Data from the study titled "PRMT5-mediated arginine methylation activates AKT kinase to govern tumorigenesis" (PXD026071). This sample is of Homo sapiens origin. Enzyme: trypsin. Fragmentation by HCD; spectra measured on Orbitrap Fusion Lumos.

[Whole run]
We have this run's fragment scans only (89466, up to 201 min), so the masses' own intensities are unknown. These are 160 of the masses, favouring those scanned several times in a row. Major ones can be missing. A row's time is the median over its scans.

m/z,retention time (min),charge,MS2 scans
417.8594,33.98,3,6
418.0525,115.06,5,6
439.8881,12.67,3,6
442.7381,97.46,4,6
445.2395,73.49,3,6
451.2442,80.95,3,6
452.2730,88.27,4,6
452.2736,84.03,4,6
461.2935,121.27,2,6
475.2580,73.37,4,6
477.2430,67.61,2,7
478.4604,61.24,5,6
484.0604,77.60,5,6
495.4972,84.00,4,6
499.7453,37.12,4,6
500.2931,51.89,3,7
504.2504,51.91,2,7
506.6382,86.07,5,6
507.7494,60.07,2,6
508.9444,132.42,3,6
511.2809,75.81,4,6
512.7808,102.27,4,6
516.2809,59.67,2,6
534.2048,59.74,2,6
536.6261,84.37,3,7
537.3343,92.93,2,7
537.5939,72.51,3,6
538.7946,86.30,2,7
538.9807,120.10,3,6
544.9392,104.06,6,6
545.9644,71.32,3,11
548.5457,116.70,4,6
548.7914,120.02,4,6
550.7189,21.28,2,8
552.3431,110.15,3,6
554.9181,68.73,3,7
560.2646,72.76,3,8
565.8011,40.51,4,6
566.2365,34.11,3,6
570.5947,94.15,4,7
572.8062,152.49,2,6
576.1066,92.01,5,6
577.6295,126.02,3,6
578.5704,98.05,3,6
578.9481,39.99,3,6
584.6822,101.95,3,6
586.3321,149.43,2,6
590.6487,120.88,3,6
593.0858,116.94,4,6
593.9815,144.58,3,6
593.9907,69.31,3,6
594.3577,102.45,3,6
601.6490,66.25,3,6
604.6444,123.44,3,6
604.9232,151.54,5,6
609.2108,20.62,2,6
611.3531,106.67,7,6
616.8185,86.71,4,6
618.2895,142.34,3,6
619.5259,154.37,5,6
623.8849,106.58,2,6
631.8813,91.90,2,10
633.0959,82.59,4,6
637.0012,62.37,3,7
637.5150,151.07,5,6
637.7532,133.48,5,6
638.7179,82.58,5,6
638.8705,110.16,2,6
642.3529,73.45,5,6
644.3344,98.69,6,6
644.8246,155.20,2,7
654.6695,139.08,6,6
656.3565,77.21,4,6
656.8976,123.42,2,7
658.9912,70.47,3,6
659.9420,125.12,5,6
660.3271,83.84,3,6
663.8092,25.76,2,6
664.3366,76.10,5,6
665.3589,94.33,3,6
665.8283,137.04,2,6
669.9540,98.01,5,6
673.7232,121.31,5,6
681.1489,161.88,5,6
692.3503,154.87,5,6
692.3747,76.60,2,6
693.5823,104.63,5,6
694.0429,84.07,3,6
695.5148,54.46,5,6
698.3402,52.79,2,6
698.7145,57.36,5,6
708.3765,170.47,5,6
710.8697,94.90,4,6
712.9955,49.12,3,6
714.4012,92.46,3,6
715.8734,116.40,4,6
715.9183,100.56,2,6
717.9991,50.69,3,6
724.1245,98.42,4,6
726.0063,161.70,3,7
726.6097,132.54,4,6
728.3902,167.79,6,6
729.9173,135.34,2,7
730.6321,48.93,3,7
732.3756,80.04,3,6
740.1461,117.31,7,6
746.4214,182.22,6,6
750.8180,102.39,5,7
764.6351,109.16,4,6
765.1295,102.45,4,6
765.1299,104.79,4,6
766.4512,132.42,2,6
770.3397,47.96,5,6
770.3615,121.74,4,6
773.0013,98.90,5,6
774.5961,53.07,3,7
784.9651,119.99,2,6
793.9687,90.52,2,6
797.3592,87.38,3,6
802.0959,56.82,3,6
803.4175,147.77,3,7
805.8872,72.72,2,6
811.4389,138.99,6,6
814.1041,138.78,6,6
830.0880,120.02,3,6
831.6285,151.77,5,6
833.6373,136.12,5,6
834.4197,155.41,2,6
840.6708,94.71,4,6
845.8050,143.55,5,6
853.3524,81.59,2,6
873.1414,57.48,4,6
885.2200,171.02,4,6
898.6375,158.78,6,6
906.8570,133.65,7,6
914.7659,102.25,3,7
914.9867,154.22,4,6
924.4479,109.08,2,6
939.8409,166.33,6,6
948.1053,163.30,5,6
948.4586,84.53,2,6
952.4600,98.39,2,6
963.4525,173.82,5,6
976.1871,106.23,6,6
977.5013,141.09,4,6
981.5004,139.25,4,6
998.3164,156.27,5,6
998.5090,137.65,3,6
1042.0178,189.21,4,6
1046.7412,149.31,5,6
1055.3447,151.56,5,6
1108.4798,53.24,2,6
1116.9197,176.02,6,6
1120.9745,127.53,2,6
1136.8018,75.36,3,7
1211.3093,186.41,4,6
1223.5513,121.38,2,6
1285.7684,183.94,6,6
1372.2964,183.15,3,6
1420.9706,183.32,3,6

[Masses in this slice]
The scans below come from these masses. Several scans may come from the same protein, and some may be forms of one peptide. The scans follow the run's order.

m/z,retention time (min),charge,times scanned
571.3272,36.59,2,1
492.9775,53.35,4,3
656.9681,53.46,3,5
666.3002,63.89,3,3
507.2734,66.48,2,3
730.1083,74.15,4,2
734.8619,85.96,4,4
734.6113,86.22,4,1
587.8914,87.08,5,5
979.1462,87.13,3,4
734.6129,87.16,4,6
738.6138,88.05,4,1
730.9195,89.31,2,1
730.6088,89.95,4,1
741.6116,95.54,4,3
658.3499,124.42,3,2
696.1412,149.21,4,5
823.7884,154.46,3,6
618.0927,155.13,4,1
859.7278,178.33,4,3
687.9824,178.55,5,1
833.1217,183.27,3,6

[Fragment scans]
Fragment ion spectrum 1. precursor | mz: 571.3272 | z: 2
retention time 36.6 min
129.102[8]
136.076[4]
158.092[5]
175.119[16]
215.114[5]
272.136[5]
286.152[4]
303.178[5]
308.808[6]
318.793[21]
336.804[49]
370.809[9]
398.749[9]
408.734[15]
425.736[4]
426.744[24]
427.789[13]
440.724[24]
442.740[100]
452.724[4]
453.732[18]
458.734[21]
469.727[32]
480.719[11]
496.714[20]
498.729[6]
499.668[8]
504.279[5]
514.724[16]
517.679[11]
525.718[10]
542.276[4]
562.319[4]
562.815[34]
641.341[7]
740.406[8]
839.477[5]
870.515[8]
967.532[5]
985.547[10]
Marked peaks:
p-NH3++	562.82
y1	175.12
y10	985.55
b7	740.41
y9	870.52
b6	641.34
y3	303.18
y2-NH3	215.11
b10	967.53
y1-NH3	158.09
b2	272.14
b8	839.48
p-H2O++	562.32
b5	542.28
y3-NH3	286.15
Peptide call: RDAAQVVVAGR
Probability: 99%
From: GATOR2 complex protein WDR24 (WDR24, Q96S15)

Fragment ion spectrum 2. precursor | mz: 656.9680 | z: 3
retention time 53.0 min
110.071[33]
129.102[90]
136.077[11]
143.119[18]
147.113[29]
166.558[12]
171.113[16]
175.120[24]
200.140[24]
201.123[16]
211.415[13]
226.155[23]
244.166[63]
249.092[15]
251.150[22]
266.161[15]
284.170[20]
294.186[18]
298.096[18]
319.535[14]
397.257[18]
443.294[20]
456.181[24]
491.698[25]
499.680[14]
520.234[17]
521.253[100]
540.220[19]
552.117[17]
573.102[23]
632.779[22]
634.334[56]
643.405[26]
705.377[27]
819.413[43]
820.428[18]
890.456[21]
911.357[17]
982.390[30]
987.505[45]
Marked peaks:
y4	521.25
y5	634.33
y9	987.51
y7	819.41
immonium H	110.07
b8	982.39
y6	705.38
b8++	491.70
b7++	456.18
y1	175.12
internal-HL	251.15
y8	890.46
b9++	540.22
internal-HC[Carbamidomethyl]	298.10
b7	911.36
internal-IS	201.12
b2	249.09
Peptide call: TM[Oxidation]HC[Carbamidomethyl]HLDAPANAISVC[Carbamidomethyl]R
Probability: 99%
From: GATOR2 complex protein WDR24 (WDR24, Q96S15)

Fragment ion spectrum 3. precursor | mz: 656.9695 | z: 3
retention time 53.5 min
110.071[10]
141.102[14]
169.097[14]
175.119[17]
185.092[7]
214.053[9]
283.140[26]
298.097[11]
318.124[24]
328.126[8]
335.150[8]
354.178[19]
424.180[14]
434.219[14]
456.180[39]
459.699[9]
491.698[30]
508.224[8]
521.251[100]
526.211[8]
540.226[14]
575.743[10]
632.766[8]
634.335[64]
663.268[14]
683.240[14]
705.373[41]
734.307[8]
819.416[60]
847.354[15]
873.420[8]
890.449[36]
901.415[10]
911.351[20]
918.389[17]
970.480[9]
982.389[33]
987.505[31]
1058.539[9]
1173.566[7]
The same precursor as scan 2. Shared peaks include scan 2's b9++, y1, y4, y5, y6, y7, y8 and y9.
Marked peaks:
y4	521.25
y5	634.34
y7	819.42
y6	705.37
b7++	456.18
y8	890.45
b8	982.39
y9	987.51
b8++	491.70
internal-PAN	283.14
y2-NH3	318.12
b7	911.35
internal-APAN	354.18
b8-CH4SO	918.39
y1	175.12
b7-CH4SO	847.35
b9++	540.23
b5	683.24
y3	434.22
internal-AP	169.10
internal-AP-CO	141.10
internal-HC[Carbamidomethyl]	298.10
immonium H	110.07
b10++	575.74
y10	1058.54
y9-NH3	970.48
y2	335.15
b11++	632.77
internal-C[Carbamidomethyl]HLD	526.21
y8-NH3	873.42
b2-CH4SO	185.09
y11	1173.57
Peptide call: TM[Oxidation]HC[Carbamidomethyl]HLDAPANAISVC[Carbamidomethyl]R
Probability: 98%
From: GATOR2 complex protein WDR24 (WDR24, Q96S15)

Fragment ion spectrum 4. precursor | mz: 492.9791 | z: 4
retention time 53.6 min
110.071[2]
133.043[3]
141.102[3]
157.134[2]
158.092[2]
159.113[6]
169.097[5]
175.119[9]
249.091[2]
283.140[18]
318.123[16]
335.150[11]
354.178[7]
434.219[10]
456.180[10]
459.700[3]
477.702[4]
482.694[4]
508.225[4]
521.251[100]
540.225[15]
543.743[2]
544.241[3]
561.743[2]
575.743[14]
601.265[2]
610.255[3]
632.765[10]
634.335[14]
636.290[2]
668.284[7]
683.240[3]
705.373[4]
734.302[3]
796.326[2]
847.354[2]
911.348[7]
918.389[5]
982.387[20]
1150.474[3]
The same neutral mass as scan 3, in a different charge state and at about the same time. The peaks in common include scan 3's b10++, b11++, y1, y2, y3, y4, y5 and y6.
Marked peaks:
y4	521.25
b8	982.39
internal-PAN	283.14
y2-NH3	318.12
b9++	540.23
b10++	575.74
y5	634.34
y2	335.15
b11++	632.77
b7++	456.18
y3	434.22
y1	175.12
internal-APAN	354.18
b7	911.35
b12++	668.28
internal-AP	169.10
b8-CH4SO	918.39
b8-H2O++	482.69
y6	705.37
immonium C(cam)	133.04
internal-AP-CO	141.10
b10	1150.47
b5	683.24
b6	796.33
b7-CH4SO	847.35
y1-NH3	158.09
b2	249.09
immonium H	110.07
Peptide call: TM[Oxidation]HC[Carbamidomethyl]HLDAPANAISVC[Carbamidomethyl]R
Probability: 99%
From: GATOR2 complex protein WDR24 (WDR24, Q96S15)

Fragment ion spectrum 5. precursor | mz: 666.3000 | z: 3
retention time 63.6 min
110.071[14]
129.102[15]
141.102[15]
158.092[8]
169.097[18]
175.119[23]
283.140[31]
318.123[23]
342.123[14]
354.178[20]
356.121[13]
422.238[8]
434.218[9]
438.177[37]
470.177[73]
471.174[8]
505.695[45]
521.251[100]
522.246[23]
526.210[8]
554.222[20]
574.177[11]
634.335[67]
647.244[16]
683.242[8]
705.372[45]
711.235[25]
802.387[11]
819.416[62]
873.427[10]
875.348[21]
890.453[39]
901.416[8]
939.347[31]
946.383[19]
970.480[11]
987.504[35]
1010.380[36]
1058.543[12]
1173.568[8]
Relative to scan 4, this peptide measures about 27.99 Da heavier. Shared peaks include that scan's y1, y3, y4, y5 and y6. Moved by the same mass, divided by the ion's charge: scan 4's b5 to 711.24, b7 to 939.35, b7++ to 470.18, b8 to 1010.38, b9++ to 554.22.
Marked peaks:
y4	521.25
b7++	470.18
y5	634.34
y7	819.42
y6	705.37
b8++	505.70
y8	890.45
b8	1010.38
y9	987.50
internal-PAN	283.14
b7	939.35
b5	711.24
y1	175.12
y2-NH3	318.12
b7-CH4SO	875.35
internal-APAN	354.18
b9++	554.22
b8-CH4SO	946.38
internal-AP	169.10
internal-AP-CO	141.10
immonium H	110.07
b5++	356.12
y10	1058.54
b4	574.18
y7-NH3	802.39
y9-NH3	970.48
y8-NH3	873.43
y3	434.22
internal-C[Carbamidomethyl]HLD	526.21
a5	683.24
y1-NH3	158.09
y11	1173.57
Peptide call: [Formyl]-TM[Oxidation]HC[Carbamidomethyl]HLDAPANAISVC[Carbamidomethyl]R
Probability: 85%
From: GATOR2 complex protein WDR24 (WDR24, Q96S15)

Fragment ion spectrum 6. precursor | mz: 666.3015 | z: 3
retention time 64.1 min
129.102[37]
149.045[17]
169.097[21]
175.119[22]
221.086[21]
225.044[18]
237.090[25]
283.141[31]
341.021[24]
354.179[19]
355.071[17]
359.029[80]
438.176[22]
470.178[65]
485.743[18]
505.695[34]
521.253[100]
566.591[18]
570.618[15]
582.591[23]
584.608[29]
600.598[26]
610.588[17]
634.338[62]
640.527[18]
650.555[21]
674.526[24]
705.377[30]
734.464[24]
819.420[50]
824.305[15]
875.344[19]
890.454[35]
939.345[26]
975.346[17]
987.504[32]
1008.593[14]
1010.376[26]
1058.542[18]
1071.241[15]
Same precursor as scan 5. The peaks in common include scan 5's y1, y4, y5, y6, y7, y8, y9 and y10.
Marked peaks:
y4	521.25
b7++	470.18
y5	634.34
y7	819.42
y8	890.45
b8++	505.70
y9	987.50
internal-PAN	283.14
y6	705.38
b8	1010.38
b7	939.35
y1	175.12
internal-AP	169.10
b7-CH4SO	875.34
internal-APAN	354.18
y10	1058.54
y9-NH3++	485.74
Peptide call: [Formyl]-TM[Oxidation]HC[Carbamidomethyl]HLDAPANAISVC[Carbamidomethyl]R
Probability: 55%
Close rivals: T[Formyl]M[Oxidation]HC[Carbamidomethyl]HLDAPANAISVC[Carbamidomethyl]R, probability 15%
From: GATOR2 complex protein WDR24 (WDR24, Q96S15), if the peptide is right

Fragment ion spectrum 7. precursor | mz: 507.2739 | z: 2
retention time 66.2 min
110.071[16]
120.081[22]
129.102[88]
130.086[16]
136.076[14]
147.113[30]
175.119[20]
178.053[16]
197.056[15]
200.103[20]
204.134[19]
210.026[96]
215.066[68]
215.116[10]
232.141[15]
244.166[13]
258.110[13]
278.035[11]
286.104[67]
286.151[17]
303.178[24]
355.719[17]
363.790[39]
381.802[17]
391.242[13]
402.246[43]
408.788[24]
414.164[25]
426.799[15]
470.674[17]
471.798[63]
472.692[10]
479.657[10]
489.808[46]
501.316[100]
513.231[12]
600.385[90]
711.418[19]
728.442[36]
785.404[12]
Compared with scan 1, this peptide measures about 128.11 Da lighter. Recurring here: that scan's y1 and y3. Shifted by that mass: scan 1's b5 to 414.16 (b4 here), b6 to 513.23 (b5 here).
Marked peaks:
y5	501.32
y6	600.39
b2	215.07
b3	286.10
y4	402.25
y7	728.44
b4	414.16
y3	303.18
y1	175.12
internal-AQ	200.10
y7-NH3	711.42
y3-NH3	286.15
y2	232.14
b2-H2O	197.06
a3	258.11
b5	513.23
y2-NH3	215.12
Peptide call: [Formyl]-DAAQVVVAGR
Probability: 85%
From: GATOR2 complex protein WDR24 (WDR24, Q96S15)

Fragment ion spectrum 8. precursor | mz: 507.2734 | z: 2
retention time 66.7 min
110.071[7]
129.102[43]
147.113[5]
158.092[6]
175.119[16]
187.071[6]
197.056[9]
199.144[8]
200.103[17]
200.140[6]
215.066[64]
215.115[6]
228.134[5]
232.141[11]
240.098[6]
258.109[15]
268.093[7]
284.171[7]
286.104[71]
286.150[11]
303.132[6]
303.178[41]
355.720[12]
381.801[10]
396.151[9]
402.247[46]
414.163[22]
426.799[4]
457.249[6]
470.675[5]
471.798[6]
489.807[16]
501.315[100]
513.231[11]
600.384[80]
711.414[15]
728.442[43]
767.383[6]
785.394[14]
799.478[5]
The same precursor as scan 7. Recurring here: that scan's b5, y1, y2, y3, y4, y5, y6 and y7.
Marked peaks:
y5	501.32
y6	600.38
b3	286.10
b2	215.07
y4	402.25
y7	728.44
y3	303.18
b4	414.16
internal-AQ	200.10
y1	175.12
y7-NH3	711.41
a3	258.11
b5	513.23
y2	232.14
y3-NH3	286.15
b4-H2O	396.15
b2-H2O	197.06
internal-VV	199.14
b3-H2O	268.09
a2	187.07
y2-NH3	215.12
internal-QV-CO	200.14
y1-NH3	158.09
y8	799.48
internal-QV	228.13
Peptide call: [Formyl]-DAAQVVVAGR
Probability: 85%
From: GATOR2 complex protein WDR24 (WDR24, Q96S15)

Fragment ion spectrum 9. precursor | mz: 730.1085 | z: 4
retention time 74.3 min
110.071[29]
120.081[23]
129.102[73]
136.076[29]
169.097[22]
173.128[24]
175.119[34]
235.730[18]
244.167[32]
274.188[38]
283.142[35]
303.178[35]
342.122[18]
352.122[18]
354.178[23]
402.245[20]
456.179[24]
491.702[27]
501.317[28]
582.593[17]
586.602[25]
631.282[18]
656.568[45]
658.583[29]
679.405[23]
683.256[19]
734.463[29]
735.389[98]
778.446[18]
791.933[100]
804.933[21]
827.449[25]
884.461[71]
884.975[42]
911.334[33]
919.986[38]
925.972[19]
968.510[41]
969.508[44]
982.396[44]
Marked peaks:
y15++	791.93
y14++	735.39
y17++	884.46
b8	982.40
y19++	968.51
y18++	919.99
internal-PAN	283.14
y3	303.18
y1	175.12
b7	911.33
immonium H	110.07
y5	501.32
b8++	491.70
y16++	827.45
b7++	456.18
internal-APAN	354.18
internal-AP	169.10
y4	402.25
b5++	342.12
Peptide call: TM[Oxidation]HC[Carbamidomethyl]HLDAPANAISVC[Carbamidomethyl]RD[Dehydrated]AAQVVVAGR
Probability: 30%
Close rivals: TM[Oxidation]HC[Carbamidomethyl]HLDAPANAIS[Dehydrated]VC[Carbamidomethyl]RDAAQVVVAGR, probability 5%
From: GATOR2 complex protein WDR24 (WDR24, Q96S15), if the peptide is right

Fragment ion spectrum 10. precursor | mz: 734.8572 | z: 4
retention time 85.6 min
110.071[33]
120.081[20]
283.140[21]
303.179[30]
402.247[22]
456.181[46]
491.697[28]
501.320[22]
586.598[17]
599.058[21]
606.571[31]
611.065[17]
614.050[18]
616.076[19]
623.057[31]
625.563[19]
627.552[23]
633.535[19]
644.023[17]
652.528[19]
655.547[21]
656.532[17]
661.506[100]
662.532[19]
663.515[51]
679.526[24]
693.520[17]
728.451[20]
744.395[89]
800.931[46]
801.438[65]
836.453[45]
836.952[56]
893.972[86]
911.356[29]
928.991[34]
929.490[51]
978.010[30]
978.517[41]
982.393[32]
Compared with scan 4, the neutral mass is about 967.51 Da heavier. Recurring here: scan 4's b7, b7++ and b8.
Marked peaks:
y14++	744.40
y17++	893.97
y15++ 13C	801.44
y16++ 13C	836.95
y18++	929.49
y15++	800.93
b7++	456.18
y16++	836.45
y19++ 13C	978.52
immonium H	110.07
b8	982.39
y3	303.18
y19++	978.01
b7	911.36
b8++	491.70
y4	402.25
y5	501.32
y7	728.45
Peptide call: TM[Oxidation]HC[Carbamidomethyl]HLDAPAN[Deamidated]AISVC[Carbamidomethyl]RDAAQVVVAGR
Probability: 80%
From: GATOR2 complex protein WDR24 (WDR24, Q96S15), if the peptide is right

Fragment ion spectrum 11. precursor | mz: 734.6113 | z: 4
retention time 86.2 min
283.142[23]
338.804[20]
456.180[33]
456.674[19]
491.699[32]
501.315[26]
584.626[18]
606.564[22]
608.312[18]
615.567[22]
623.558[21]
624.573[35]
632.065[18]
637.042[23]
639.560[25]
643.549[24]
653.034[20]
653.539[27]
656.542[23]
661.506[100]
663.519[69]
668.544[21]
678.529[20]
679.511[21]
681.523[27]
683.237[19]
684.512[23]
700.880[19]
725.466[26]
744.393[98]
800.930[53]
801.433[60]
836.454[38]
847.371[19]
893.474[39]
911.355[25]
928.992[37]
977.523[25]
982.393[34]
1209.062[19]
Relative to scan 4, the neutral mass is about 966.53 Da heavier. Recurring here: that scan's b5, b7, b7++ and b8.
Marked peaks:
y14++	744.39
y15++ 13C	801.43
y15++	800.93
y17++	893.47
y16++	836.45
y18++	928.99
b8	982.39
b7++	456.18
b8++	491.70
y5	501.32
y19++	977.52
b7	911.36
internal-PAN	283.14
b22-H2O++	1209.06
y13++	700.88
b5	683.24
Peptide call: TM[Oxidation]HC[Carbamidomethyl]HLDAPANAISVC[Carbamidomethyl]RDAAQVVVAGR
Probability: 90%
From: GATOR2 complex protein WDR24 (WDR24, Q96S15)

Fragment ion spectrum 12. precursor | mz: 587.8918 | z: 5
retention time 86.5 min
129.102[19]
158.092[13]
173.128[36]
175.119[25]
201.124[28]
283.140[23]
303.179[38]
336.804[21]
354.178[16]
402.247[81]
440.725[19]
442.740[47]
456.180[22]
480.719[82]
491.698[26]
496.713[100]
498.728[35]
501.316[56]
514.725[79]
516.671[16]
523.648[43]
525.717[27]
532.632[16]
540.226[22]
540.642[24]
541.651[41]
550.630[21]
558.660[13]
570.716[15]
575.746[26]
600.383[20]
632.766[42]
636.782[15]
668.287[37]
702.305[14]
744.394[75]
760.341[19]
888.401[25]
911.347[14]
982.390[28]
Same neutral mass as scan 11, in a different charge state and at about the same time. The peaks in common include scan 11's b7, b7++, b8, b8++, y5 and y14++.
Marked peaks:
y4	402.25
y14++	744.39
y5	501.32
b11++	632.77
y3	303.18
b12++	668.29
b8	982.39
b8++	491.70
b10++	575.75
y1	175.12
internal-PAN	283.14
b7++	456.18
b9++	540.23
y6	600.38
internal-APAN	354.18
b7	911.35
y1-NH3	158.09
Peptide call: TM[Oxidation]HC[Carbamidomethyl]HLDAPANAISVC[Carbamidomethyl]RDAAQVVVAGR
Probability: 90%
From: GATOR2 complex protein WDR24 (WDR24, Q96S15)

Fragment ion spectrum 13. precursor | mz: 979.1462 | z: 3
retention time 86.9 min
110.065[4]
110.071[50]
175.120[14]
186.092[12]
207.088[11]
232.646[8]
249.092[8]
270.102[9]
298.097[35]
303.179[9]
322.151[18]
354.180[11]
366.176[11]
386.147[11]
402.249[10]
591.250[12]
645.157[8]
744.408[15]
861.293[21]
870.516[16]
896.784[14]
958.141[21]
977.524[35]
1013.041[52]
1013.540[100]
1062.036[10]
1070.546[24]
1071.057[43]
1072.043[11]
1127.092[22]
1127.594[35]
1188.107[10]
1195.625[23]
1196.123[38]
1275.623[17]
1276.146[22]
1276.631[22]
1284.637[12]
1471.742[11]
The same neutral mass as scan 12, in a different charge state and at about the same time. The peaks in common include that scan's y1, y3 and y4.
Marked peaks:
y20++ 13C	1013.54
y20++	1013.04
immonium H	110.07
y21++ 13C	1071.06
y23++ 13C	1196.12
y19++	977.52
y22++ 13C	1127.59
y21++	1070.55
y23++	1195.63
y22++	1127.09
b3-CH4SO	322.15
y24++	1275.62
y9	870.52
y1	175.12
y12-NH3	1284.64
b3	386.15
internal-HLD	366.18
internal-APAN	354.18
y4	402.25
y21-NH3++	1062.04
y3	303.18
b2	249.09
Peptide call: TM[Oxidation]HC[Carbamidomethyl]HLDAPANAISVC[Carbamidomethyl]RDAAQVVVAGR
Probability: 90%
From: GATOR2 complex protein WDR24 (WDR24, Q96S15)

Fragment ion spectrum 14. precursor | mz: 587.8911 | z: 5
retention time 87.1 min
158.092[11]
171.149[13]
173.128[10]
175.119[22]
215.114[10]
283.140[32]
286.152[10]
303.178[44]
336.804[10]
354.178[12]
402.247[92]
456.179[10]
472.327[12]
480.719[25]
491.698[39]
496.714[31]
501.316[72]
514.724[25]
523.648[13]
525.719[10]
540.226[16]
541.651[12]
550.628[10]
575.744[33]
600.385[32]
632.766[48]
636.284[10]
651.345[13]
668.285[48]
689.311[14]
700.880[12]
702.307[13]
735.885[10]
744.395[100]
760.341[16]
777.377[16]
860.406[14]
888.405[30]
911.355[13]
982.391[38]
Same neutral mass as scan 13, in a different charge state and at about the same time. Shared peaks include scan 13's y1, y3 and y4.
Marked peaks:
y14++	744.40
y4	402.25
y5	501.32
b11++	632.77
b12++	668.29
y3	303.18
b8++	491.70
b8	982.39
b10++	575.74
internal-PAN	283.14
y6	600.39
y1	175.12
b9++	540.23
b18+++	689.31
y12++	651.35
b7	911.36
internal-APAN	354.18
y13++	700.88
y1-NH3	158.09
b7++	456.18
y3-NH3	286.15
y14-NH3++	735.89
y2-NH3	215.11
Peptide call: TM[Oxidation]HC[Carbamidomethyl]HLDAPANAISVC[Carbamidomethyl]RDAAQVVVAGR
Probability: 98%
From: GATOR2 complex protein WDR24 (WDR24, Q96S15)

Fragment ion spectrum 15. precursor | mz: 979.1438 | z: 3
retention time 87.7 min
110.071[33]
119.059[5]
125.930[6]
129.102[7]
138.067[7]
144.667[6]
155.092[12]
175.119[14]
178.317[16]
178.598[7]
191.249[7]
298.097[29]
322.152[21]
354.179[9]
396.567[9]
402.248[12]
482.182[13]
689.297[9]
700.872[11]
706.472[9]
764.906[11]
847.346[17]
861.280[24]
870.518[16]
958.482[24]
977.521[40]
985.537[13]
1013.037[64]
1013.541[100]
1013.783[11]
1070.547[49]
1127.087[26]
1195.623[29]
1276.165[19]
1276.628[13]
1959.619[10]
The same precursor as scan 13. Shared peaks include that scan's y1, y4, y9, y19++, y20++, y21++, y22++ and y23++.
Marked peaks:
y20++ 13C	1013.54
y20++	1013.04
y21++	1070.55
y19++	977.52
immonium H	110.07
internal-HC[Carbamidomethyl]	298.10
y23++	1195.62
y22++	1127.09
b3-CH4SO	322.15
b7-CH4SO	847.35
y9	870.52
y1	175.12
b4-CH4SO	482.18
y10	985.54
y4	402.25
y13++	700.87
internal-APAN	354.18
Peptide call: TM[Oxidation]HC[Carbamidomethyl]HLDAPANAISVC[Carbamidomethyl]RDAAQVVVAGR
Probability: 90%
From: GATOR2 complex protein WDR24 (WDR24, Q96S15)

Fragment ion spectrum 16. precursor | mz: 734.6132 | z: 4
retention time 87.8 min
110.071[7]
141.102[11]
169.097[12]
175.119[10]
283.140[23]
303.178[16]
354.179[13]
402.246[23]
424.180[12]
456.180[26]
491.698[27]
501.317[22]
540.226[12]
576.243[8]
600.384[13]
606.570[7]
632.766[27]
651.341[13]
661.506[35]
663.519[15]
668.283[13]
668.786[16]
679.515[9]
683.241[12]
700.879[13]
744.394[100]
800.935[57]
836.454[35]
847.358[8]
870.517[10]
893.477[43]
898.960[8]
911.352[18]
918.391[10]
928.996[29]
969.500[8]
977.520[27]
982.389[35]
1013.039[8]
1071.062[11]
Same neutral mass as scan 12, at another charge. Shared peaks include that scan's b11++, b12++, y1, y3, y4, y5, y6 and y14++.
Marked peaks:
y14++	744.39
y15++	800.94
y17++	893.48
b8	982.39
y16++	836.45
y18++	929.00
b11++	632.77
y19++	977.52
b8++	491.70
b7++	456.18
y4	402.25
internal-PAN	283.14
y5	501.32
b7	911.35
b12++ 13C	668.79
y3	303.18
y6	600.38
b12++	668.28
y13++	700.88
y12++	651.34
internal-APAN	354.18
b9++	540.23
internal-AP	169.10
b5	683.24
internal-AP-CO	141.10
b8-CH4SO	918.39
y1	175.12
y9	870.52
y20++	1013.04
b7-CH4SO	847.36
immonium H	110.07
Peptide call: TM[Oxidation]HC[Carbamidomethyl]HLDAPANAISVC[Carbamidomethyl]RDAAQVVVAGR
Probability: 98%
From: GATOR2 complex protein WDR24 (WDR24, Q96S15)

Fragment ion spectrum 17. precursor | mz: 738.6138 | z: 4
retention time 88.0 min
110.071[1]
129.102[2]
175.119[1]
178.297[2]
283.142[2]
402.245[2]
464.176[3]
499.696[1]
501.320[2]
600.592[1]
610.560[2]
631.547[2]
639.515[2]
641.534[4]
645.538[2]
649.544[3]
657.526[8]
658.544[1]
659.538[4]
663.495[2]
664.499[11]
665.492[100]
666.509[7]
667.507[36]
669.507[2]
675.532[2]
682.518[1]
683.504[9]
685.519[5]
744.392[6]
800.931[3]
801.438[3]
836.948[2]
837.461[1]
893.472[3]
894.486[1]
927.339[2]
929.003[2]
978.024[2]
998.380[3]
Marked peaks:
y14++	744.39
y17++	893.47
y15++ 13C	801.44
y15++	800.93
b8	998.38
b7++	464.18
y4	402.25
b7	927.34
immonium H	110.07
y1	175.12
b8++	499.70
Peptide call: TM[Oxidation]H[Oxidation]C[Carbamidomethyl]HLDAPANAISVC[Carbamidomethyl]RDAAQVVVAGR
Probability: 20%
Close rivals: TM[Oxidation]HC[Carbamidomethyl]H[Oxidation]LDAPANAISVC[Carbamidomethyl]RDAAQVVVAGR, probability 20%
From: GATOR2 complex protein WDR24 (WDR24, Q96S15), if the peptide is right

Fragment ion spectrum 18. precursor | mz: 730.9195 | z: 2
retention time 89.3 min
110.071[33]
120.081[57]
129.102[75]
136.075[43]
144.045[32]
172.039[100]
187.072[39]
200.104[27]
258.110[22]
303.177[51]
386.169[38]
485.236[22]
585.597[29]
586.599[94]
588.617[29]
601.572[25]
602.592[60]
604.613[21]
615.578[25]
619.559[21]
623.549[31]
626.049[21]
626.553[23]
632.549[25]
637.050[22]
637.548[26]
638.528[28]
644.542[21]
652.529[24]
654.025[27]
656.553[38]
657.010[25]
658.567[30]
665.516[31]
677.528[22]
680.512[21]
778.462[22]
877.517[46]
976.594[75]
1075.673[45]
Marked peaks:
y9	976.59
y1-H2O	129.10
immonium F	120.08
y8	877.52
y10	1075.67
b2	187.07
b4	386.17
b5	485.24
y7	778.46
b3	258.11
Peptide call: DAAQVVVAGRSIFK
Probability: 90%
From: GATOR2 complex protein WDR24 (WDR24, Q96S15)

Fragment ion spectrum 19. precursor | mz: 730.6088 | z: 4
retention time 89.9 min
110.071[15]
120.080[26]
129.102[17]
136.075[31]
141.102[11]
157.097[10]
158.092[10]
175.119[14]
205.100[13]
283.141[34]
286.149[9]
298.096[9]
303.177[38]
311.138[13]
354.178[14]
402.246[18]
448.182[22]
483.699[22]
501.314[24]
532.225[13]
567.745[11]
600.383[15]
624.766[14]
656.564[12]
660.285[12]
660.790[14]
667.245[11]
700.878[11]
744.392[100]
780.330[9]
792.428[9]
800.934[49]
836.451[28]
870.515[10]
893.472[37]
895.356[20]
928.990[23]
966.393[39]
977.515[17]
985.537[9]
Compared with scan 15, the neutral mass is about 16.00 Da lighter. Recurring here: scan 15's y1, y4, y9, y10, y13++ and y19++.
Marked peaks:
y14++	744.39
y15++	800.93
b8	966.39
y3	303.18
y17++	893.47
internal-PAN	283.14
y16++	836.45
y5	501.31
y18++	928.99
b7++	448.18
b8++	483.70
b7	895.36
y4	402.25
y19++	977.52
y6	600.38
immonium H	110.07
y1	175.12
internal-APAN	354.18
b11++	624.77
b12++ 13C	660.79
b9++	532.23
a2	205.10
b12++	660.29
b5	667.25
b10++	567.75
y13++	700.88
y1-NH3	158.09
y9	870.52
y3-NH3	286.15
b6	780.33
internal-HC[Carbamidomethyl]	298.10
y10	985.54
Peptide call: TMHC[Carbamidomethyl]HLDAPANAISVC[Carbamidomethyl]RDAAQVVVAGR
Probability: 99%
From: GATOR2 complex protein WDR24 (WDR24, Q96S15)

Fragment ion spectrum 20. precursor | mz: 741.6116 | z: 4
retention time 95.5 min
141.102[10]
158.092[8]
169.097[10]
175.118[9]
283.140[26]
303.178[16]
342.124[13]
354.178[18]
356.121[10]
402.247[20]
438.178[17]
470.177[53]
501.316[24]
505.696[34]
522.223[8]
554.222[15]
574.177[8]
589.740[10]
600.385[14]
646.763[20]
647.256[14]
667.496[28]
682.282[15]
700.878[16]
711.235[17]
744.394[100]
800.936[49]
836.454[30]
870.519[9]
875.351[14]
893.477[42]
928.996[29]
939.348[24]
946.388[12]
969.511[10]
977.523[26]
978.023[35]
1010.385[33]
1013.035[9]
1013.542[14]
Against scan 16, the neutral mass is about 27.99 Da heavier. Shared peaks include scan 16's y13++, y14++, y15++, y16++, y17++, y18++, y19++ and y20++. Moved by the same mass, divided by the ion's charge: scan 16's b5 to 711.24, b7 to 939.35, b7++ to 470.18, b8 to 1010.39, b8++ to 505.70.
Marked peaks:
y14++	744.39
b7++	470.18
y15++	800.94
y17++	893.48
y19++ 13C	978.02
b8++	505.70
b8	1010.39
y16++	836.45
y18++	929.00
y19++	977.52
internal-PAN	283.14
b7	939.35
y5	501.32
y4	402.25
b11++	646.76
internal-APAN	354.18
b5	711.24
y3	303.18
y13++	700.88
b12++	682.28
b9++	554.22
b7-CH4SO	875.35
y20++ 13C	1013.54
y6	600.39
b8-CH4SO	946.39
internal-AP	169.10
b10++	589.74
internal-AP-CO	141.10
b5++	356.12
y1	175.12
y20++	1013.04
y9	870.52
y1-NH3	158.09
b4	574.18
Peptide call: [Formyl]-TM[Oxidation]HC[Carbamidomethyl]HLDAPANAISVC[Carbamidomethyl]RDAAQVVVAGR
Probability: 85%
From: GATOR2 complex protein WDR24 (WDR24, Q96S15)

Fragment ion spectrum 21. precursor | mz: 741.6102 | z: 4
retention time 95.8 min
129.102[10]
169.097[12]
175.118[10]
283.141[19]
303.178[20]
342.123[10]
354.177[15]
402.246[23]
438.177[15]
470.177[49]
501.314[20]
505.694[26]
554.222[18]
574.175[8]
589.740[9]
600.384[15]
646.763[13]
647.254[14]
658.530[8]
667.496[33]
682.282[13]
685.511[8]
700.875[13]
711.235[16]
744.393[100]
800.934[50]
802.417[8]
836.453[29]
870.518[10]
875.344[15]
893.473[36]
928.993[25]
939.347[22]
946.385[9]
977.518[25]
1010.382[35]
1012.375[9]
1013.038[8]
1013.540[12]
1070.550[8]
Same precursor as scan 20 and at about the same time. Recurring here: that scan's y13++, y14++, y15++, y16++, y17++, y18++, y19++ and y20++.
Marked peaks:
y14++	744.39
y15++	800.93
b7++	470.18
y17++	893.47
b8	1010.38
y16++	836.45
b8++	505.69
y19++	977.52
y18++	928.99
y4	402.25
b7	939.35
y5	501.31
y3	303.18
internal-PAN	283.14
b9++	554.22
b5	711.24
y6	600.38
internal-APAN	354.18
b7-CH4SO	875.34
y13++	700.88
b11++	646.76
b12++	682.28
y20++ 13C	1013.54
internal-AP	169.10
y1	175.12
y9	870.52
b8-CH4SO	946.39
b10++	589.74
y21++	1070.55
y20++	1013.04
b4	574.18
Peptide call: [Formyl]-TM[Oxidation]HC[Carbamidomethyl]HLDAPANAISVC[Carbamidomethyl]RDAAQVVVAGR
Probability: 85%
From: GATOR2 complex protein WDR24 (WDR24, Q96S15)

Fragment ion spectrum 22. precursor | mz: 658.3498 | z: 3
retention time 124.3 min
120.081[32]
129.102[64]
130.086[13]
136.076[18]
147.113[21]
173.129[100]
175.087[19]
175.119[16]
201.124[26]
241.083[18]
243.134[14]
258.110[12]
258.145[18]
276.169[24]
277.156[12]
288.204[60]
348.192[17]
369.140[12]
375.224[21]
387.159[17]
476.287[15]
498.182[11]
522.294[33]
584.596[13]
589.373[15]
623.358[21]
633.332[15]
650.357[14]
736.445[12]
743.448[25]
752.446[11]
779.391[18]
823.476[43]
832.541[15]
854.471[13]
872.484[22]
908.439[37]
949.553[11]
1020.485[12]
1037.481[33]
Marked peaks:
a2	173.13
y1-H2O	129.10
b7	823.48
y7	908.44
y8	1037.48
y4	522.29
immonium F	120.08
b2	201.12
internal-FK	276.17
y3	375.22
y1	147.11
immonium Y	136.08
y2-H2O	258.15
y6	779.39
b3	348.19
b4	476.29
b5	589.37
y5-NH3	633.33
internal-IE	243.13
y5	650.36
y1-NH3	130.09
internal-IY	277.16
internal-EQ	258.11
Peptide call: SIFKIYAIEEEQFVEK
Probability: 99%
From: GATOR2 complex protein WDR24 (WDR24, Q96S15)

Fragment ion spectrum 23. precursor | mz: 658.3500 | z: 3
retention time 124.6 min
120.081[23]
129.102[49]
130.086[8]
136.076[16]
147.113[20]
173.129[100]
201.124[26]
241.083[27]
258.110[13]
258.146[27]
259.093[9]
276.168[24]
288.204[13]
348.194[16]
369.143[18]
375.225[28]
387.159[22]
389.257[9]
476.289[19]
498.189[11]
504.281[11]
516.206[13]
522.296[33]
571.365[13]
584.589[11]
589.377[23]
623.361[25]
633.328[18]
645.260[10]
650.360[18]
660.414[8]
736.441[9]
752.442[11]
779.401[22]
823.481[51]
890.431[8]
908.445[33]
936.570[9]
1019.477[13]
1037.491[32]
The same precursor as scan 22 and at about the same time. Shared peaks include that scan's b7, y1, y3, y4, y5, y6, y7 and y8.
Marked peaks:
a2	173.13
b7	823.48
y1-H2O	129.10
y4	522.30
y7	908.45
y8	1037.49
y3	375.23
y2-H2O	258.15
internal-EE-H2O	241.08
b2	201.12
b5	589.38
immonium F	120.08
y6	779.40
y1	147.11
b4	476.29
y5	650.36
y5-NH3	633.33
b3	348.19
immonium Y	136.08
y8-H2O	1019.48
b5-H2O	571.37
internal-EQ	258.11
b6	752.44
y4-H2O	504.28
internal-IFK	389.26
internal-EE	259.09
b8	936.57
y7-H2O	890.43
y1-NH3	130.09
Peptide call: SIFKIYAIEEEQFVEK
Probability: 99%
From: GATOR2 complex protein WDR24 (WDR24, Q96S15)

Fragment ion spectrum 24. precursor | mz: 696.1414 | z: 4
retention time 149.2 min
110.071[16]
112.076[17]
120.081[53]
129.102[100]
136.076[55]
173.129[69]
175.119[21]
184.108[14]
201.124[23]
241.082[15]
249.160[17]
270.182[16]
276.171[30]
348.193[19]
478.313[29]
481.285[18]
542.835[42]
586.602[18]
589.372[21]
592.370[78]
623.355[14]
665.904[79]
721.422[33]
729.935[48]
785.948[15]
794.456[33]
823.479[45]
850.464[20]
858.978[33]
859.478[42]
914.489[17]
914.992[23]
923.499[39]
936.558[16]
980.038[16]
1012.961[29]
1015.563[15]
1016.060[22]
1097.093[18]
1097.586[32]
Relative to scan 23, the neutral mass is about 808.51 Da heavier. The peaks in common include scan 23's b2, b3, b5, b7 and b8.
Marked peaks:
y11++	665.90
y10++	592.37
a2	173.13
immonium Y	136.08
immonium F	120.08
y12++	729.94
b7	823.48
y9++	542.84
y14++ 13C	859.48
y15++	923.50
y14++	858.98
y12-NH3++	721.42
y13++	794.46
y18++ 13C	1097.59
internal-FK	276.17
y8++	478.31
y15-NH3++	914.99
b2	201.12
y17++ 13C	1016.06
y1	175.12
b5	589.37
y14-NH3++	850.46
b3	348.19
y18++	1097.09
y15-H2O++	914.49
y16++	980.04
b8	936.56
y17++	1015.56
y13-NH3++	785.95
Peptide call: SIFKIYAIEEEQFVEKLNLRVGR
Probability: 99%
From: GATOR2 complex protein WDR24 (WDR24, Q96S15)

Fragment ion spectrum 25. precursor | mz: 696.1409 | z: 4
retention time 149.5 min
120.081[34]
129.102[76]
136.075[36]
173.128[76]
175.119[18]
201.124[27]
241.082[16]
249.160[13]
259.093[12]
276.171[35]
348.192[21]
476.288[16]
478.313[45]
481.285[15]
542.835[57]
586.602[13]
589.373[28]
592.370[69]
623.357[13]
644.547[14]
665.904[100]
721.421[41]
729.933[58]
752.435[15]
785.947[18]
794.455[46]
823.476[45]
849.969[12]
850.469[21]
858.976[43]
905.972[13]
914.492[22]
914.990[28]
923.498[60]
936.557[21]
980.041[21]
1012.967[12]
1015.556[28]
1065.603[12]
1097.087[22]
The same precursor as scan 24 and at about the same time. Recurring here: scan 24's y11++, y12++, y13++, y14++, y15++, y16++, y17++ and y18++.
Marked peaks:
y11++	665.90
a2	173.13
y10++	592.37
y15++	923.50
y12++	729.93
y9++	542.84
y13++	794.46
y8++	478.31
b7	823.48
y14++	858.98
y12-NH3++	721.42
immonium Y	136.08
internal-FK	276.17
immonium F	120.08
y17++	1015.56
b5	589.37
y15-NH3++	914.99
b2	201.12
y15-H2O++	914.49
y18++	1097.09
b3	348.19
y16++	980.04
y14-NH3++	850.47
b8	936.56
y13-NH3++	785.95
y1	175.12
internal-EE-H2O	241.08
b4	476.29
b6	752.44
b9	1065.60
y14-H2O++	849.97
internal-EE	259.09
Peptide call: SIFKIYAIEEEQFVEKLNLRVGR
Probability: 99%
From: GATOR2 complex protein WDR24 (WDR24, Q96S15)

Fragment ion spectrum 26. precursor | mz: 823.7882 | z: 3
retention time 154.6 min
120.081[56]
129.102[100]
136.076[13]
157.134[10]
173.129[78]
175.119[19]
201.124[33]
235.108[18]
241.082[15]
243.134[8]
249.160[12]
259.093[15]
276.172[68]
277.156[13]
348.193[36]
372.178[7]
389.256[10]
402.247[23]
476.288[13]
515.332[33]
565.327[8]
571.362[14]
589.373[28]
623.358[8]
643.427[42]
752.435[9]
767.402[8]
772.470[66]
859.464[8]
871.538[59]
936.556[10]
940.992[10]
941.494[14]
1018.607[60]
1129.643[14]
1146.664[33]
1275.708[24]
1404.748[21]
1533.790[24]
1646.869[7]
Compared with scan 25, this peptide measures about 312.19 Da lighter. The peaks in common include that scan's b2, b3, b4, b5, b6, b8 and y1. Shifted by that mass, divided by the ion's charge: scan 25's y15++ to 767.40 (y12++ here), y17++ to 859.46 (y14++ here), y18++ to 940.99 (y15++ here).
Marked peaks:
a2	173.13
internal-FK	276.17
y6	772.47
y8	1018.61
y7	871.54
immonium F	120.08
y5	643.43
b3	348.19
b2	201.12
y9	1146.66
y4	515.33
b5	589.37
y10	1275.71
y12	1533.79
y3	402.25
y11	1404.75
y1	175.12
internal-YA	235.11
internal-EE-H2O	241.08
internal-EE	259.09
y9-NH3	1129.64
y15++ 13C	941.49
b5-H2O	571.36
internal-IY	277.16
immonium Y	136.08
b4	476.29
internal-IY-CO	249.16
y15++	940.99
internal-IFK	389.26
b8	936.56
b6	752.44
y9-NH3++	565.33
internal-IE	243.13
y14++	859.46
y12++	767.40
y13	1646.87
internal-IEE	372.18
Peptide call: SIFKIYAIEEEQFVEKLNLR
Probability: 99%
From: GATOR2 complex protein WDR24 (WDR24, Q96S15)

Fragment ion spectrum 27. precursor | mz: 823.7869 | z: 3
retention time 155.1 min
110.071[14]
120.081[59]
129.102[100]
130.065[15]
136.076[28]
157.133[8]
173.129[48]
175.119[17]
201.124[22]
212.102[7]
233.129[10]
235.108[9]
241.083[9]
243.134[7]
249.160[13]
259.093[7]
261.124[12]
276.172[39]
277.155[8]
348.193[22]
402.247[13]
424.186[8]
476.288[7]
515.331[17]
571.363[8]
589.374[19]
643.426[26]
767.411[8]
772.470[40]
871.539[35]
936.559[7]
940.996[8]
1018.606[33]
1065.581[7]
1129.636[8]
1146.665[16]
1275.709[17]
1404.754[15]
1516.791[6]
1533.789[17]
Same precursor as scan 26. Shared peaks include scan 26's y6, y7, y8, y9, y10, y11, y12 and y15++.
Marked peaks:
immonium F	120.08
a2	173.13
y6	772.47
internal-FK	276.17
y7	871.54
y8	1018.61
immonium Y	136.08
y5	643.43
b3	348.19
b2	201.12
b5	589.37
y1	175.12
y12	1533.79
y4	515.33
y10	1275.71
y9	1146.67
y11	1404.75
y3	402.25
internal-IY-CO	249.16
internal-EE-H2O	241.08
internal-YA	235.11
internal-IY	277.16
b5-H2O	571.36
y15++	941.00
y9-NH3	1129.64
internal-IE	243.13
internal-EE	259.09
b8	936.56
b4	476.29
Peptide call: SIFKIYAIEEEQFVEKLNLR
Probability: 99%
From: GATOR2 complex protein WDR24 (WDR24, Q96S15)

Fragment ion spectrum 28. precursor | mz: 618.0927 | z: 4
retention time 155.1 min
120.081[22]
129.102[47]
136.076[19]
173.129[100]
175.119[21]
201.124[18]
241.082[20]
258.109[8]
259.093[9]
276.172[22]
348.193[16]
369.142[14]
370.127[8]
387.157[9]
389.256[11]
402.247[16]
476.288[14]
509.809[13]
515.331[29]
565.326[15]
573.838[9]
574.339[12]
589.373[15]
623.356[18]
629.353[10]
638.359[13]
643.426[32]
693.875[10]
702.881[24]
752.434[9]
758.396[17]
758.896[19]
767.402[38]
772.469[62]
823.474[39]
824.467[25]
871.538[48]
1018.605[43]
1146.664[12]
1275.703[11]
The same neutral mass as scan 26, at another charge. Recurring here: that scan's y4, y5, y6, y7, y8, y9, y10 and y12++.
Marked peaks:
a2	173.13
y6	772.47
y7	871.54
y8	1018.61
b7	823.47
y12++	767.40
y5	643.43
y4	515.33
y11++	702.88
internal-FK	276.17
immonium F	120.08
y1	175.12
internal-EE-H2O	241.08
immonium Y	136.08
y12-H2O++ 13C	758.90
b2	201.12
y12-H2O++	758.40
y3	402.25
b3	348.19
b5	589.37
y9-NH3++	565.33
b4	476.29
y8++	509.81
y10++	638.36
y9++ 13C	574.34
y9	1146.66
internal-IFK	389.26
y10	1275.70
y11-H2O++	693.88
y10-H2O++	629.35
y9++	573.84
internal-EE	259.09
b6	752.43
internal-EQ	258.11
Peptide call: SIFKIYAIEEEQFVEKLNLR
Probability: 99%
From: GATOR2 complex protein WDR24 (WDR24, Q96S15)

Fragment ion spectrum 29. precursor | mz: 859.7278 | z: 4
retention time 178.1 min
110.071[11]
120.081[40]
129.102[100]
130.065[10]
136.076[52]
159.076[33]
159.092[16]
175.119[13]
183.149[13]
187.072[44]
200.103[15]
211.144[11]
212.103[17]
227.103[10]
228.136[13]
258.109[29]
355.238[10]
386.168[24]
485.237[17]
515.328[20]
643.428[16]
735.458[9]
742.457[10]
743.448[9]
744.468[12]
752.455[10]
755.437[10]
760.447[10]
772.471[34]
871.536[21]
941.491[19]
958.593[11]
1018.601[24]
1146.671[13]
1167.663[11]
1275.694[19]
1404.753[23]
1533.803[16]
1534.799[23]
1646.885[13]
Relative to scan 26, this peptide measures about 966.54 Da heavier. Recurring here: that scan's y6, y7, y8, y9, y10, y11, y12 and y13. Shifted by that mass: that scan's b2 to 1167.66 (b12 here).
Marked peaks:
immonium Y	136.08
b2	187.07
immonium F	120.08
y6	772.47
a2	159.08
b3	258.11
b4	386.17
y8	1018.60
y12 13C	1534.80
y11	1404.75
y7	871.54
y4	515.33
y10	1275.69
b5	485.24
y5	643.43
y12	1533.80
internal-AQ	200.10
y1	175.12
y13	1646.89
y9	1146.67
internal-QV	228.14
b12	1167.66
y6-NH3	755.44
Peptide call: DAAQVVVAGRSIFKIYAIEEEQFVEKLNLR
Probability: 99%
From: GATOR2 complex protein WDR24 (WDR24, Q96S15)

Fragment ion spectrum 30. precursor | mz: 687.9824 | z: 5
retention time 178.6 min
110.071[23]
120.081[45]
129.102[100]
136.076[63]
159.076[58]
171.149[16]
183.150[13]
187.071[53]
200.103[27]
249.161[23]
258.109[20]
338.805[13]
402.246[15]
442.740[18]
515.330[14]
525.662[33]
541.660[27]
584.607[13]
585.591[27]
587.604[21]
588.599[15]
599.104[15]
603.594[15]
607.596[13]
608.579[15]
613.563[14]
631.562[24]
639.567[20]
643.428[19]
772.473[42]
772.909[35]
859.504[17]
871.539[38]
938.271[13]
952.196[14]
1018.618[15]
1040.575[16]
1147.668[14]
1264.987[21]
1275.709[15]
Same neutral mass as scan 29, at another charge and at about the same time. Recurring here: that scan's b2, b3, y4, y5, y6, y7, y8 and y10.
Marked peaks:
immonium Y	136.08
a2	159.08
b2	187.07
immonium F	120.08
y6	772.47
y7	871.54
b3	258.11
y5	643.43
y3	402.25
y8	1018.62
y10	1275.71
y4	515.33
Peptide call: DAAQVVVAGRSIFKIYAIEEEQFVEKLNLR
Probability: 90%
From: GATOR2 complex protein WDR24 (WDR24, Q96S15)

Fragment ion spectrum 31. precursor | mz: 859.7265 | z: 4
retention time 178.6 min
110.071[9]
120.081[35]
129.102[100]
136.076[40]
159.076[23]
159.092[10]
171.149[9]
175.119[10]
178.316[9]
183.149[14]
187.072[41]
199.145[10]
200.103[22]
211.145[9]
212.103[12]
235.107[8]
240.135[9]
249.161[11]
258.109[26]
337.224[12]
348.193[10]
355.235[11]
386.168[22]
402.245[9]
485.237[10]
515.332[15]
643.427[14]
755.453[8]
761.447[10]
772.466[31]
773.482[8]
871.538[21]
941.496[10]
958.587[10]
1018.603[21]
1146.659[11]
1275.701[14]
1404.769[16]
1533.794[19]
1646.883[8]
Same neutral mass as scan 30, in a different charge state and at about the same time. Recurring here: that scan's b3, y3, y4, y5, y6, y7, y8 and y10.
Marked peaks:
b2	187.07
immonium Y	136.08
immonium F	120.08
y6	772.47
b3	258.11
a2	159.08
internal-AQ	200.10
b4	386.17
y7	871.54
y8	1018.60
y12	1533.79
y11	1404.77
y4	515.33
y10	1275.70
y5	643.43
y9	1146.66
b5	485.24
internal-SIF	348.19
y1	175.12
internal-VV	199.15
internal-VV-CO	171.15
y3	402.25
y13	1646.88
internal-YA	235.11
y6-NH3	755.45
Peptide call: DAAQVVVAGRSIFKIYAIEEEQFVEKLNLR
Probability: 99%
From: GATOR2 complex protein WDR24 (WDR24, Q96S15)

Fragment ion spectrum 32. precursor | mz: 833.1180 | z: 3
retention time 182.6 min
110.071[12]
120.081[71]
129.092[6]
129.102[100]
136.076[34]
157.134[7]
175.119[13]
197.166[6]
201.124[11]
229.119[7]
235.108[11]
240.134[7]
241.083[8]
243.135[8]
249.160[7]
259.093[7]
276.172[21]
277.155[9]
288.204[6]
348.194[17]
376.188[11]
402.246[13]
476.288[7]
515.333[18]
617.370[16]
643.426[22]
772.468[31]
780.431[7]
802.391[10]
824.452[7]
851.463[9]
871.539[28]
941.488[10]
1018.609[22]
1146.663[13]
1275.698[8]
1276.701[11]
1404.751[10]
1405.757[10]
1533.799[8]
Compared with scan 26, the neutral mass is about 27.99 Da heavier. Shared peaks include scan 26's y5, y6, y7, y8, y9, y10, y11 and y12. Shifted by that mass: that scan's b2 to 229.12, b3 to 376.19, b5 to 617.37, b6 to 780.43.
Marked peaks:
immonium F	120.08
immonium Y	136.08
y6	772.47
y7	871.54
y8	1018.61
y5	643.43
internal-FK	276.17
y4	515.33
a3	348.19
b5	617.37
y1	175.12
y3	402.25
y9	1146.66
y10 13C	1276.70
b3	376.19
a2	201.12
internal-YA	235.11
y11 13C	1405.76
y11	1404.75
internal-IY	277.16
b7	851.46
y12	1533.80
internal-EE-H2O	241.08
y10	1275.70
internal-IE	243.14
internal-IY-CO	249.16
b6	780.43
internal-KIYA	476.29
internal-EE	259.09
b2	229.12
y2	288.20
Peptide call: [Formyl]-SIFKIYAIEEEQFVEKLNLR
Probability: 80%
From: GATOR2 complex protein WDR24 (WDR24, Q96S15), if the peptide is right

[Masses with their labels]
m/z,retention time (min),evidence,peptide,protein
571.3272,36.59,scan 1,RDAAQVVVAGR,WDR24
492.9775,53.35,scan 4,TM[Oxidation]HC[Carbamidomethyl]HLDAPANAISVC[Carbamidomethyl]R,WDR24
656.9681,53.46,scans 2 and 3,TM[Oxidation]HC[Carbamidomethyl]HLDAPANAISVC[Carbamidomethyl]R,WDR24
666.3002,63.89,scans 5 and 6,[Formyl]-TM[Oxidation]HC[Carbamidomethyl]HLDAPANAISVC[Carbamidomethyl]R,WDR24
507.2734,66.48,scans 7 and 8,[Formyl]-DAAQVVVAGR,WDR24
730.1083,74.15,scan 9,TM[Oxidation]HC[Carbamidomethyl]HLDAPANAISVC[Carbamidomethyl]RD[Dehydrated]AAQVVVAGR (only a guess),"WDR24, if the peptide is right"
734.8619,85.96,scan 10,TM[Oxidation]HC[Carbamidomethyl]HLDAPAN[Deamidated]AISVC[Carbamidomethyl]RDAAQVVVAGR (uncertain),"WDR24, if the peptide is right"
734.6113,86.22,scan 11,TM[Oxidation]HC[Carbamidomethyl]HLDAPANAISVC[Carbamidomethyl]RDAAQVVVAGR,WDR24
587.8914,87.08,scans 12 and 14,TM[Oxidation]HC[Carbamidomethyl]HLDAPANAISVC[Carbamidomethyl]RDAAQVVVAGR,WDR24
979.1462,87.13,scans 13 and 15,TM[Oxidation]HC[Carbamidomethyl]HLDAPANAISVC[Carbamidomethyl]RDAAQVVVAGR,WDR24
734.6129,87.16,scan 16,TM[Oxidation]HC[Carbamidomethyl]HLDAPANAISVC[Carbamidomethyl]RDAAQVVVAGR,WDR24
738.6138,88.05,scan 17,TM[Oxidation]H[Oxidation]C[Carbamidomethyl]HLDAPANAISVC[Carbamidomethyl]RDAAQVVVAGR (only a guess),"WDR24, if the peptide is right"
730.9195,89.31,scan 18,DAAQVVVAGRSIFK,WDR24
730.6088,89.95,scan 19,TMHC[Carbamidomethyl]HLDAPANAISVC[Carbamidomethyl]RDAAQVVVAGR,WDR24
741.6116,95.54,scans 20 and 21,[Formyl]-TM[Oxidation]HC[Carbamidomethyl]HLDAPANAISVC[Carbamidomethyl]RDAAQVVVAGR,WDR24
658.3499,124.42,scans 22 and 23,SIFKIYAIEEEQFVEK,WDR24
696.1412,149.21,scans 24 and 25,SIFKIYAIEEEQFVEKLNLRVGR,WDR24
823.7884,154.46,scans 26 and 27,SIFKIYAIEEEQFVEKLNLR,WDR24
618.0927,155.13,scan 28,SIFKIYAIEEEQFVEKLNLR,WDR24
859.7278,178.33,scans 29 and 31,DAAQVVVAGRSIFKIYAIEEEQFVEKLNLR,WDR24
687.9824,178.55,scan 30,DAAQVVVAGRSIFKIYAIEEEQFVEKLNLR,WDR24
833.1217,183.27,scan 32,[Formyl]-SIFKIYAIEEEQFVEKLNLR (uncertain),"WDR24, if the peptide is right"

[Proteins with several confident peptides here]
- Scans 1, 2, 3, 4, 5, 7, 8, 11, 12, 13, 14, 15, 16, 18, 19, 20, 21, 22, 23, 24, 25, 26, 27, 28, 29, 30 and 31: 9 peptides of GATOR2 complex protein WDR24 (WDR24, Q96S15). These scans cover residues 20-69 of its 790 residues. Scans 6, 9, 10, 17 and 32 may belong here too.